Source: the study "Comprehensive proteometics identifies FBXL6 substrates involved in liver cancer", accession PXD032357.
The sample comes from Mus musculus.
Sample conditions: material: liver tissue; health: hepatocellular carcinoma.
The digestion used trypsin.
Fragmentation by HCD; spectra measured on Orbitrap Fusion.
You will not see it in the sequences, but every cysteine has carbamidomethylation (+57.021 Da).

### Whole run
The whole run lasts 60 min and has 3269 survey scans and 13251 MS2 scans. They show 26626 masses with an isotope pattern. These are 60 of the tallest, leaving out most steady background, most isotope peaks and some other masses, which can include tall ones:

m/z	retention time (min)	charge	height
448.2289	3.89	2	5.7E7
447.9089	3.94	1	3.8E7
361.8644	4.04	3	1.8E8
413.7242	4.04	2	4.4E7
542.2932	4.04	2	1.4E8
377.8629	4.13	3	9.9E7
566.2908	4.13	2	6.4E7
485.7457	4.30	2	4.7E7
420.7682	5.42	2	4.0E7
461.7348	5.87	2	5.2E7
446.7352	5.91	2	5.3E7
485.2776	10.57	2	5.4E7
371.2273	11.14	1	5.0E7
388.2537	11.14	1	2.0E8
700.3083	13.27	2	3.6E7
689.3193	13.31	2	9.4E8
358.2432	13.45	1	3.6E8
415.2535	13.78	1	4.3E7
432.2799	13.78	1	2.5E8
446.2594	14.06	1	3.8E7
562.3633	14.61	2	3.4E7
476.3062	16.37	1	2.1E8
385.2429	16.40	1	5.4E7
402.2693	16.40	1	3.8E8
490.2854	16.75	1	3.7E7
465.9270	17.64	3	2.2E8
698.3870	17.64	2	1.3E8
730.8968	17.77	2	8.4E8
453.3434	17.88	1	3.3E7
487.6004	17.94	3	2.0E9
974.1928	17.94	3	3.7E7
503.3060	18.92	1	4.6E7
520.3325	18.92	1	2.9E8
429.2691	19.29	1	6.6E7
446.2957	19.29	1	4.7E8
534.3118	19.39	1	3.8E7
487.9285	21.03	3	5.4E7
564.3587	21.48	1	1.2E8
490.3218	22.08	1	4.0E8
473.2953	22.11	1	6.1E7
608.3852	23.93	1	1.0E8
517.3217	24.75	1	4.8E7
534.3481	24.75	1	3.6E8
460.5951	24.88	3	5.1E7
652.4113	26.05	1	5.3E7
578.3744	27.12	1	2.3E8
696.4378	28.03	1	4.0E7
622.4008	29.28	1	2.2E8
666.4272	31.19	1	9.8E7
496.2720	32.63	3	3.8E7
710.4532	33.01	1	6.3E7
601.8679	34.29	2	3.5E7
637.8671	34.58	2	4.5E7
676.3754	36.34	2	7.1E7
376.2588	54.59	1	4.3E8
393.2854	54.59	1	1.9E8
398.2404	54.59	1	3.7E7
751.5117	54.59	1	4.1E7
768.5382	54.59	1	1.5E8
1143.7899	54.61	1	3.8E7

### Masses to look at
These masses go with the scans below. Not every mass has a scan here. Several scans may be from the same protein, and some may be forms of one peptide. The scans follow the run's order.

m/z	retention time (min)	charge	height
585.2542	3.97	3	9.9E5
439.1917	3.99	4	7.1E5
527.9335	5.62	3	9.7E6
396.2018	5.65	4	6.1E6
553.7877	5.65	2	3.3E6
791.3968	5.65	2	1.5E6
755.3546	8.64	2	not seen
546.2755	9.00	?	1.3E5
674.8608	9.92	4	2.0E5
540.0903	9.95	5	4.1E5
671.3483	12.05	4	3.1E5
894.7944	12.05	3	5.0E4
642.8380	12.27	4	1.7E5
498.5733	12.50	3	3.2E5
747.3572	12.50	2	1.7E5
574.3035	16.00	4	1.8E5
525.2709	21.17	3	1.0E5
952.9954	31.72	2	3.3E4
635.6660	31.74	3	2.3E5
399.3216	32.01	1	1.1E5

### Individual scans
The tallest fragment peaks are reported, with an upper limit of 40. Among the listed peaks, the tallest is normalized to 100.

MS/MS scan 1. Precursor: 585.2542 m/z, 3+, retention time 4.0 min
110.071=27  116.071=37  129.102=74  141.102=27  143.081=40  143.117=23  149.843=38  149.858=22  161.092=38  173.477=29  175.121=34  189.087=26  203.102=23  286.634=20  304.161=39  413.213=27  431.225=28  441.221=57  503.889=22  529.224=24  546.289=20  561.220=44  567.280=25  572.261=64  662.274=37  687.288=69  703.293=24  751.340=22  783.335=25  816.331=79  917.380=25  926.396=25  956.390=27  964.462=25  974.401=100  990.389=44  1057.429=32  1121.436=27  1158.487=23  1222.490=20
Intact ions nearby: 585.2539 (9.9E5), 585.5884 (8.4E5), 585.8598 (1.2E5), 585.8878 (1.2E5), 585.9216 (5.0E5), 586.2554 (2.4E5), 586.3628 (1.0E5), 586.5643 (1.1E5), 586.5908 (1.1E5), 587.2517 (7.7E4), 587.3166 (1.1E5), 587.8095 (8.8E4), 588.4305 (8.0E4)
Sequence: STK(+114.04)TTM(+15.99)GTEDMHER [firm]
From: Solute carrier organic anion transporter family member 2B1 (Slco2b1, Q8BXB6)
Fragment ions:
| m/z | ion |
|---|---|
| 110.071 | immonium H |
| 161.092 | a2 |
| 175.121 | y1 |
| 189.087 | b2 |
| 203.102 | internal TT |
| 286.634 | y4++ |
| 304.161 | y2 |
| 413.213 | b3-H2O |
| 431.225 | b3 |
| 441.221 | y3 |
| 529.224 | y9-CH4SO++ |
| 546.289 | internal TK(+114.04)TT |
| 561.220 | y9++ |
| 572.261 | y4 |
| 662.274 | y11++ |
| 687.288 | y5 |
| 751.340 | y12-CH4SO++ |
| 783.335 | y12++ |
| 816.331 | y6 |
| 917.380 | y7 |
| 956.390 | y8-H2O |
| 974.401 | y8 |
| 1121.436 | y9 |
| 1158.487 | y10-CH4SO |
| 1222.490 | y10 |

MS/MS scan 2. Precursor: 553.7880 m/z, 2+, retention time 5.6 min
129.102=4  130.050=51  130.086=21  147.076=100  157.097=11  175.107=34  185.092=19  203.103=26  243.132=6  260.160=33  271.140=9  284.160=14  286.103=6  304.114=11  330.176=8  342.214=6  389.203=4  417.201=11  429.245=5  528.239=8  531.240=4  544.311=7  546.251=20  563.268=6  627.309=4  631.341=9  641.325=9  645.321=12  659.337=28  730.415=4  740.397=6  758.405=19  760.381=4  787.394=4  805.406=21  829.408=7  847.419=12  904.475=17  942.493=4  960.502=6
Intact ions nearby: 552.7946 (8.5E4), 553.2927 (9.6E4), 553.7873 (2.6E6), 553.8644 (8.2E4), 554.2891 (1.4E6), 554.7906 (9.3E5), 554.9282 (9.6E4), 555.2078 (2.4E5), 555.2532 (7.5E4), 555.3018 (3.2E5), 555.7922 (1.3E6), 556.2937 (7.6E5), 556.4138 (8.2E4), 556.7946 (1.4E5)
Sequence: TTVK(+114.04)SSELQ [firm]
From: Solute carrier organic anion transporter family member 2B1 (Slco2b1, Q8BXB6)
Fragment ions:
| m/z | ion |
|---|---|
| 130.050 | y1-NH3 |
| 147.076 | y1 |
| 175.107 | a2 |
| 185.092 | b2-H2O |
| 203.103 | b2 |
| 243.132 | y2-NH3 |
| 260.160 | y2 |
| 284.160 | b3-H2O |
| 286.103 | internal SSE-H2O |
| 304.114 | internal SSE |
| 330.176 | internal K(+114.04)S |
| 342.214 | internal VK(+114.04) |
| 389.203 | y3 |
| 417.201 | internal SSEL |
| 429.245 | internal VK(+114.04)S |
| 544.311 | b4 |
| 546.251 | internal K(+114.04)SSE |
| 563.268 | y5 |
| 631.341 | b5 |
| 787.394 | y6-H2O |
| 805.406 | y6 |
| 829.408 | b7-H2O |
| 847.419 | b7 |
| 904.475 | y7 |
| 942.493 | b8-H2O |
| 960.502 | b8 |

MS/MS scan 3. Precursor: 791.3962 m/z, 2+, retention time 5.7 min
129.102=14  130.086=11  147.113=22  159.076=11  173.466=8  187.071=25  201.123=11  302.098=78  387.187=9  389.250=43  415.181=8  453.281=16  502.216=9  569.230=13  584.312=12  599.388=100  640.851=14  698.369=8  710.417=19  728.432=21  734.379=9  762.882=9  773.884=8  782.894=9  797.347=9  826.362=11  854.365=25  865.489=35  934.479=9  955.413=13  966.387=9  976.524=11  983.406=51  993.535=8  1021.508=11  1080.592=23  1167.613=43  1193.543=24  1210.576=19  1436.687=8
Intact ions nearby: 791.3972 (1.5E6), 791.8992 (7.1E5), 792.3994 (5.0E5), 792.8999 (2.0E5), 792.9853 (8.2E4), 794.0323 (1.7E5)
Sequence: GEDLSSQHEPLK(+114.04)K [firm]
From: Solute carrier organic anion transporter family member 2B1 (Slco2b1, Q8BXB6)
Fragment ions:
| m/z | ion |
|---|---|
| 129.102 | y1-H2O |
| 130.086 | y1-NH3 |
| 147.113 | y1 |
| 159.076 | a2 |
| 187.071 | b2 |
| 201.123 | internal LS |
| 302.098 | b3 |
| 387.187 | a4 |
| 389.250 | y2 |
| 415.181 | b4 |
| 453.281 | internal PLK(+114.04) |
| 502.216 | b5 |
| 584.312 | y9++ |
| 599.388 | y4 |
| 640.851 | y10++ |
| 698.369 | y11++ |
| 710.417 | y5-H2O |
| 728.432 | y5 |
| 762.882 | y12++ |
| 854.365 | b8 |
| 865.489 | y6 |
| 955.413 | a9 |
| 966.387 | b9-NH3 |
| 976.524 | y7-NH3 |
| 983.406 | b9 |
| 1167.613 | y9 |
| 1193.543 | b11 |

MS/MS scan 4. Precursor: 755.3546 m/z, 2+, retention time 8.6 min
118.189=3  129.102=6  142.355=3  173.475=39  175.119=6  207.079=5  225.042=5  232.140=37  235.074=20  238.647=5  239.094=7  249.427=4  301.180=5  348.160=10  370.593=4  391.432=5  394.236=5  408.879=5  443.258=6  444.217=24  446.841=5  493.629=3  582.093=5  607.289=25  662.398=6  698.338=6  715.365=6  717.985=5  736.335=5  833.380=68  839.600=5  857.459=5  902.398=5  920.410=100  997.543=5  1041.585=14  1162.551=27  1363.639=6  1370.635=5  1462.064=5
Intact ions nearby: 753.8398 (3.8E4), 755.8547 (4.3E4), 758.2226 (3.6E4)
Sequence: M(+15.99)SLK(+114.04)SPEYPDGR [firm]
From: Acetyl-CoA carboxylase 1 (Acaca, Q5SWU9)
Fragment ions:
| m/z | ion |
|---|---|
| 175.119 | y1 |
| 207.079 | a2 |
| 232.140 | y2 |
| 235.074 | b2 |
| 348.160 | b3 |
| 443.258 | internal SLK(+114.04) |
| 444.217 | y4 |
| 607.289 | y5 |
| 736.335 | y6 |
| 833.380 | y7 |
| 902.398 | y8-H2O |
| 920.410 | y8 |
| 1162.551 | y9 |

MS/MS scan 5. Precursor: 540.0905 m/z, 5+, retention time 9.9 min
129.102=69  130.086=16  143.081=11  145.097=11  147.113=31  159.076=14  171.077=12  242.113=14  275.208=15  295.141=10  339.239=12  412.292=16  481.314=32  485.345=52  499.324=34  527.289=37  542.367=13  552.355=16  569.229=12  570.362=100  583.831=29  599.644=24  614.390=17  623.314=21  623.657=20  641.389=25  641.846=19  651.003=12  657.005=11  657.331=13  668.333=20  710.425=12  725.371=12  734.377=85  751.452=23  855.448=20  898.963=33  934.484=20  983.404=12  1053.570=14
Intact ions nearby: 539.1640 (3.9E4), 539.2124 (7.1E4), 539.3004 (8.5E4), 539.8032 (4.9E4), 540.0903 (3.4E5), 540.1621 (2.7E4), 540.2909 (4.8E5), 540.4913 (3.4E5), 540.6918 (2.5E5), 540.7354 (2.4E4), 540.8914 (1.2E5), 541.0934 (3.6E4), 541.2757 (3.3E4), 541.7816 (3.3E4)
Sequence: KVLASAASTASK(+114.04)GEDLSSQHEPLKK [firm]
From: Solute carrier organic anion transporter family member 2B1 (Slco2b1, Q8BXB6)
Fragment ions:
| m/z | ion |
|---|---|
| 129.102 | y1-H2O |
| 130.086 | y1-NH3 |
| 143.081 | internal AA |
| 147.113 | y1 |
| 159.076 | internal AS |
| 275.208 | y2 |
| 339.239 | internal PLK |
| 412.292 | b4 |
| 481.314 | b5-H2O |
| 485.345 | y4 |
| 499.324 | b5 |
| 527.289 | y9++ |
| 542.367 | a6 |
| 552.355 | b6-H2O |
| 570.362 | b6 |
| 583.831 | y10++ |
| 599.644 | y15+++ |
| 614.390 | y5 |
| 657.005 | y17+++ |
| 710.425 | b8-H2O |
| 725.371 | y13-H2O++ |
| 734.377 | y13++ |
| 751.452 | y6 |
| 855.448 | y14++ |
| 898.963 | y15++ |
| 934.484 | y16++ |
| 1053.570 | y9 |

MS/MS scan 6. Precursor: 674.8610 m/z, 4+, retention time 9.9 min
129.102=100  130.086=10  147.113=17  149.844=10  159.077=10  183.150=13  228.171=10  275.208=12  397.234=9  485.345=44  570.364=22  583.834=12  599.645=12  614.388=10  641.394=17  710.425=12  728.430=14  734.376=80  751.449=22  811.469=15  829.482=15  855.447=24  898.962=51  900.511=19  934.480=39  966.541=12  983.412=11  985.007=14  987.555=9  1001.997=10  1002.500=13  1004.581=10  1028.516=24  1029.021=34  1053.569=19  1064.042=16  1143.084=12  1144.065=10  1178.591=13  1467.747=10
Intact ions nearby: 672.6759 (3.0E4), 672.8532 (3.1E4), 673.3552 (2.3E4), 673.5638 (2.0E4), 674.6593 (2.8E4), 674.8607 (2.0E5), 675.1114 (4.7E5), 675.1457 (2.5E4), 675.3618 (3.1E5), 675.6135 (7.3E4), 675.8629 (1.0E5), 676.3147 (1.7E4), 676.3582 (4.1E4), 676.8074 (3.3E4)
Same neutral mass as scan 5, in a different charge state and at about the same time. Shared peaks include that scan's y6, y9, y10++, y13++, y14++, y15++, y15+++ and y16++.
Sequence: KVLASAASTASK(+114.04)GEDLSSQHEPLKK [firm]
From: Solute carrier organic anion transporter family member 2B1 (Slco2b1, Q8BXB6)
Fragment ions:
| m/z | ion |
|---|---|
| 129.102 | y1-H2O |
| 130.086 | y1-NH3 |
| 147.113 | y1 |
| 159.077 | internal AS |
| 228.171 | b2 |
| 275.208 | y2 |
| 485.345 | y4 |
| 570.364 | b6 |
| 583.834 | y10++ |
| 599.645 | y15+++ |
| 614.388 | y5 |
| 641.394 | b7 |
| 710.425 | b8-H2O |
| 728.430 | b8 |
| 734.376 | y13++ |
| 751.449 | y6 |
| 811.469 | b9-H2O |
| 829.482 | b9 |
| 855.447 | y14++ |
| 898.962 | y15++ |
| 900.511 | b10 |
| 934.480 | y16++ |
| 966.541 | y8 |
| 985.007 | y17++ |
| 987.555 | b11 |
| 1028.516 | y18++ |
| 1029.021 | y18++ 13C |
| 1053.569 | y9 |
| 1064.042 | y19++ |
| 1143.084 | y21++ |
| 1178.591 | y22++ |
| 1467.747 | y13 |

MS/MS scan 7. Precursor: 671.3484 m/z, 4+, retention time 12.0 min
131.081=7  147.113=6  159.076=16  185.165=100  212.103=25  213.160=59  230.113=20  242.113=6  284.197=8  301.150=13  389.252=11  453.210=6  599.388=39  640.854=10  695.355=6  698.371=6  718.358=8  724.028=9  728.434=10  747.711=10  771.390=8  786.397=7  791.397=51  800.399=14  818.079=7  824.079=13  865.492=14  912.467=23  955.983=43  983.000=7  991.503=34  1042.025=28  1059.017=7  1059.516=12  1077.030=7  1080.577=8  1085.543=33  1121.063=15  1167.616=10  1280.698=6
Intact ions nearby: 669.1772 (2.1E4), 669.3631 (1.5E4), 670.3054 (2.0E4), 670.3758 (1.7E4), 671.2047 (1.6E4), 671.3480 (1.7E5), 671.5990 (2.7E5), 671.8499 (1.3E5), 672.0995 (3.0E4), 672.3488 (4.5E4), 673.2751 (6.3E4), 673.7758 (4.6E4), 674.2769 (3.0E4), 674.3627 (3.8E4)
Compared with scan 3, this peptide measures about 1100.59 Da heavier. Recurring here: that scan's y1, y2, y4, y5, y6, y9, y10++ and y11++.
Sequence: VLASAASTASK(+114.04)GEDLSSQHEPLK(+114.04)K [good]
From: Solute carrier organic anion transporter family member 2B1 (Slco2b1, Q8BXB6)
Fragment ions:
| m/z | ion |
|---|---|
| 131.081 | internal AS-CO |
| 147.113 | y1 |
| 159.076 | internal AS |
| 185.165 | a2 |
| 212.103 | internal ASA-H2O |
| 213.160 | b2 |
| 230.113 | internal ASA |
| 284.197 | b3 |
| 301.150 | internal ASAA |
| 389.252 | y2 |
| 599.388 | y4 |
| 640.854 | y10++ |
| 698.371 | y11++ |
| 724.028 | y18+++ |
| 728.434 | y5 |
| 747.711 | y19+++ |
| 771.390 | y20+++ |
| 791.397 | y13++ |
| 800.399 | y21+++ |
| 824.079 | y22+++ |
| 865.492 | y6 |
| 912.467 | y14++ |
| 955.983 | y15++ |
| 991.503 | y16++ |
| 1042.025 | y17++ |
| 1077.030 | y18-NH3++ |
| 1080.577 | y8 |
| 1085.543 | y18++ |
| 1121.063 | y19++ |
| 1167.616 | y9 |
| 1280.698 | y10 |

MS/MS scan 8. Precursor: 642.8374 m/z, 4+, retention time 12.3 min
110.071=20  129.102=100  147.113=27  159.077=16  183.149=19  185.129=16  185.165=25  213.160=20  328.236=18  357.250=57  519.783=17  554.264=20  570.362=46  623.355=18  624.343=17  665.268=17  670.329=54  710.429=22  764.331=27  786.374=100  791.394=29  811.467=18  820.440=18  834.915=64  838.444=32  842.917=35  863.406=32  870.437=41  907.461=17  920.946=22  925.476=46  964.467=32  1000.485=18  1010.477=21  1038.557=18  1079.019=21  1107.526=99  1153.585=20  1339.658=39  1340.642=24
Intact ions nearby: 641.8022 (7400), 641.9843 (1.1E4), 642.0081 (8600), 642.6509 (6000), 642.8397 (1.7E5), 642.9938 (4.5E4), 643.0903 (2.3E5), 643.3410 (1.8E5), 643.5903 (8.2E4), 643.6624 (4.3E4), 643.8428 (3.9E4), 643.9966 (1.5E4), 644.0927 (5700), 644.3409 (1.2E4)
Against scan 6, this peptide measures about 128.09 Da lighter. Shared peaks include scan 6's b6 and y1. Moved by the same mass, divided by the ion's charge: that scan's y4 to 357.250 (y3 here), y6 to 623.355 (y5 here), y8 to 838.444 (y7 here), y9 to 925.476 (y8 here), y10++ to 519.783 (y9++ here).
Sequence: KVLASAASTASK(+114.04)GEDLSSQHEPLK [firm]
From: Solute carrier organic anion transporter family member 2B1 (Slco2b1, Q8BXB6)
Fragment ions:
| m/z | ion |
|---|---|
| 110.071 | immonium H |
| 129.102 | y1-H2O |
| 147.113 | y1 |
| 159.077 | internal AS |
| 185.129 | internal LA |
| 185.165 | internal VL-CO |
| 213.160 | internal VL |
| 357.250 | y3 |
| 519.783 | y9++ |
| 570.362 | b6 |
| 623.355 | y5 |
| 670.329 | y12++ |
| 710.429 | b8-H2O |
| 791.394 | y13++ |
| 811.467 | b9-H2O |
| 820.440 | y7-H2O |
| 834.915 | y14++ |
| 838.444 | y7 |
| 870.437 | y15++ |
| 907.461 | y8-H2O |
| 920.946 | y16++ |
| 925.476 | y8 |
| 964.467 | y17++ |
| 1038.557 | y9 |
| 1079.019 | y20++ |
| 1153.585 | y10 |
| 1339.658 | y12 |

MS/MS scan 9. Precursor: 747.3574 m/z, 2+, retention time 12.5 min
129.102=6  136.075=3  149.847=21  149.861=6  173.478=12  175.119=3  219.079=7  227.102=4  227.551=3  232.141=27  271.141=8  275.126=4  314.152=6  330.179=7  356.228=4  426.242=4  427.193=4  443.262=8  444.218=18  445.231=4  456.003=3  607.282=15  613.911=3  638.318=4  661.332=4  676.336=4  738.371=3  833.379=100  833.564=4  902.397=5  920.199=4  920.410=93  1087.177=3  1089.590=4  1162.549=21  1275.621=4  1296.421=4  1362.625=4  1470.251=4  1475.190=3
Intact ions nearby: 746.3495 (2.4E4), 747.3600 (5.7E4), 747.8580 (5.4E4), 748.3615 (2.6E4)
Relative to scan 4, the neutral mass is about 15.99 Da lighter. Shared peaks include that scan's y1, y2, y4, y5, y7, y8 and y9. Shifted by that mass: that scan's b2 to 219.079.
Sequence: MSLK(+114.04)SPEYPDGR [firm]
From: Acetyl-CoA carboxylase 1 (Acaca, Q5SWU9)
Fragment ions:
| m/z | ion |
|---|---|
| 136.075 | immonium Y |
| 175.119 | y1 |
| 219.079 | b2 |
| 227.102 | internal PE |
| 232.141 | y2 |
| 314.152 | b3-H2O |
| 330.179 | internal K(+114.04)S |
| 356.228 | internal LK(+114.04) |
| 427.193 | y4-NH3 |
| 443.262 | internal SLK(+114.04) |
| 444.218 | y4 |
| 607.282 | y5 |
| 638.318 | y10++ |
| 661.332 | b5 |
| 833.379 | y7 |
| 902.397 | y8-H2O |
| 920.410 | y8 |
| 1162.549 | y9 |
| 1275.621 | y10 |

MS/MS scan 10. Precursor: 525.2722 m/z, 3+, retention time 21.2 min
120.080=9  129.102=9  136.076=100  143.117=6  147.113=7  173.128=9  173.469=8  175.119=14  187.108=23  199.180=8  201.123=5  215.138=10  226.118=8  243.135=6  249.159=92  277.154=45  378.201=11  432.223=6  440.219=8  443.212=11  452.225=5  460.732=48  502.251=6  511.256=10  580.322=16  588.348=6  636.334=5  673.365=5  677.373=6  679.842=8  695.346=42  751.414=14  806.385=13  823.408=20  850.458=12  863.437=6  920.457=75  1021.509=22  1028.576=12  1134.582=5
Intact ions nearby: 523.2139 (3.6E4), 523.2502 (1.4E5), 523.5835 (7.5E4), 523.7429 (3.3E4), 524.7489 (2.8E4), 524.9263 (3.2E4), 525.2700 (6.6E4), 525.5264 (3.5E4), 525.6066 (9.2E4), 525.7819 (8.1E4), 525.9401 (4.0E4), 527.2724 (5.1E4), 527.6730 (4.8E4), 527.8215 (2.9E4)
Sequence: YLYLTPQDYK(+114.04)R [firm]
From: Acetyl-CoA carboxylase 1 (Acaca, Q5SWU9)
Fragment ions:
| m/z | ion |
|---|---|
| 136.076 | immonium Y |
| 175.119 | y1 |
| 215.138 | internal LT |
| 226.118 | internal PQ |
| 249.159 | a2 |
| 277.154 | b2 |
| 378.201 | internal YLT |
| 440.219 | b3 |
| 452.225 | y6-NH3++ |
| 460.732 | y6++ |
| 502.251 | y7-H2O++ |
| 511.256 | y7++ |
| 580.322 | y3 |
| 636.334 | b5-H2O |
| 695.346 | y4 |
| 806.385 | y5-NH3 |
| 823.408 | y5 |
| 920.457 | y6 |
| 1021.509 | y7 |
| 1134.582 | y8 |

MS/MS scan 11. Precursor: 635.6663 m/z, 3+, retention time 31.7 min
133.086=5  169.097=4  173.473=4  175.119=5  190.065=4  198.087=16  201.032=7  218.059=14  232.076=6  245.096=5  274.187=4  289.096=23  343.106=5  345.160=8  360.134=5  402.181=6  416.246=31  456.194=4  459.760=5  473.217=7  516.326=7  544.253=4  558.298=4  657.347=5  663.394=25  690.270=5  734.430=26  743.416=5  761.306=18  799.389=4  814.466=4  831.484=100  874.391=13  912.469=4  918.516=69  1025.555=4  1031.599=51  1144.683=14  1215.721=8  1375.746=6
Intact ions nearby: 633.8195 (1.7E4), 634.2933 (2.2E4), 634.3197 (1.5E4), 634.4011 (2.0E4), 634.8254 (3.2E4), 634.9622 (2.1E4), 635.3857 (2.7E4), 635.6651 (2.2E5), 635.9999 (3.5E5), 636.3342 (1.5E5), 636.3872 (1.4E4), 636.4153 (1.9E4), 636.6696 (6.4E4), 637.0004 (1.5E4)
Sequence: GCALQCAILSPAFK(+114.04)VR [firm]
From: Heat shock 70 kDa protein 4L (Hspa4l, P48722) (or a close relative)
Fragment ions:
| m/z | ion |
|---|---|
| 169.097 | internal PA |
| 175.119 | y1 |
| 190.065 | a2 |
| 218.059 | b2 |
| 232.076 | internal CA |
| 274.187 | y2 |
| 289.096 | b3 |
| 345.160 | internal CAL |
| 360.134 | internal QCA |
| 402.181 | b4 |
| 416.246 | y6++ |
| 459.760 | y7++ |
| 473.217 | internal CALQ |
| 516.326 | y3 |
| 663.394 | y4 |
| 690.270 | b6 |
| 734.430 | y5 |
| 761.306 | b7 |
| 831.484 | y6 |
| 874.391 | b8 |
| 918.516 | y7 |
| 1031.599 | y8 |
| 1144.683 | y9 |
| 1215.721 | y10 |
| 1375.746 | y11 |

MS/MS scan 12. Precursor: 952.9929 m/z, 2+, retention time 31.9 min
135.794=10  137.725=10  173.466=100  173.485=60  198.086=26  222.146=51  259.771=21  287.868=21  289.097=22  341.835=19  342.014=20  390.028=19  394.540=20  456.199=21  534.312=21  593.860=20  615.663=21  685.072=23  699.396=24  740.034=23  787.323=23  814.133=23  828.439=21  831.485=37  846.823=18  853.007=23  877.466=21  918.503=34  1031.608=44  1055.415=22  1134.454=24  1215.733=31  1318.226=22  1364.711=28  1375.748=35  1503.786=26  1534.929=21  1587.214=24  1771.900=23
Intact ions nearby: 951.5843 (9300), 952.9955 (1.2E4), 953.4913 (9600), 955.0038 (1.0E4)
The same neutral mass as scan 11, in a different charge state and at about the same time. Shared peaks include that scan's b3, y6, y7, y8, y10 and y11.
Sequence: GCALQCAILSPAFK(+114.04)VR [good]
From: Heat shock 70 kDa protein 4L (Hspa4l, P48722) (or a close relative)
Fragment ions:
| m/z | ion |
|---|---|
| 289.097 | b3 |
| 831.485 | y6 |
| 918.503 | y7 |
| 1031.608 | y8 |
| 1215.733 | y10 |
| 1375.748 | y11 |
| 1503.786 | y12 |

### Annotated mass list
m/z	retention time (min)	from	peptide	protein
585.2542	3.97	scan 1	STK(+114.04)TTM(+15.99)GTEDMHER	Slco2b1
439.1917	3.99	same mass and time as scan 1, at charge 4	STK(+114.04)TTM(+15.99)GTEDMHER	Slco2b1
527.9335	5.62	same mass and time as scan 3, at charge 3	GEDLSSQHEPLK(+114.04)K	Slco2b1
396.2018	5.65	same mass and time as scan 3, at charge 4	GEDLSSQHEPLK(+114.04)K	Slco2b1
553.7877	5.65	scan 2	TTVK(+114.04)SSELQ	Slco2b1
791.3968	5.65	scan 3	GEDLSSQHEPLK(+114.04)K	Slco2b1
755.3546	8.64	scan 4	M(+15.99)SLK(+114.04)SPEYPDGR	Acaca
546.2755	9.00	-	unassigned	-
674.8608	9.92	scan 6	KVLASAASTASK(+114.04)GEDLSSQHEPLKK	Slco2b1
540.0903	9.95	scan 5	KVLASAASTASK(+114.04)GEDLSSQHEPLKK	Slco2b1
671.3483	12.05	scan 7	VLASAASTASK(+114.04)GEDLSSQHEPLK(+114.04)K	Slco2b1
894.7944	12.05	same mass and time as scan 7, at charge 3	VLASAASTASK(+114.04)GEDLSSQHEPLK(+114.04)K	Slco2b1
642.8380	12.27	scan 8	KVLASAASTASK(+114.04)GEDLSSQHEPLK	Slco2b1
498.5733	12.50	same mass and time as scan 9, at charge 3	MSLK(+114.04)SPEYPDGR	Acaca
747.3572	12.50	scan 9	MSLK(+114.04)SPEYPDGR	Acaca
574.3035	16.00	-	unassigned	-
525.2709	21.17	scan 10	YLYLTPQDYK(+114.04)R	Acaca
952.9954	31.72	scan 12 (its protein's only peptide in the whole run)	GCALQCAILSPAFK(+114.04)VR	Hspa4l (or a close relative) (rests on one peptide)
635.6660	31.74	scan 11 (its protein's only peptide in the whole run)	GCALQCAILSPAFK(+114.04)VR	Hspa4l (or a close relative) (rests on one peptide)
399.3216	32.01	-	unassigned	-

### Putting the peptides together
- Scans 1, 2, 3, 5, 6, 7 and 8: 6 peptides of Solute carrier organic anion transporter family member 2B1 (Slco2b1, Q8BXB6). These scans cover residues 5-18, 305-329 and 673-681 of its 683 residues.
- Scans 4, 9 and 10: 2 peptides of Acetyl-CoA carboxylase 1 (Acaca, Q5SWU9). These scans cover residues 1663-1674 and 1749-1759 of its 2345 residues.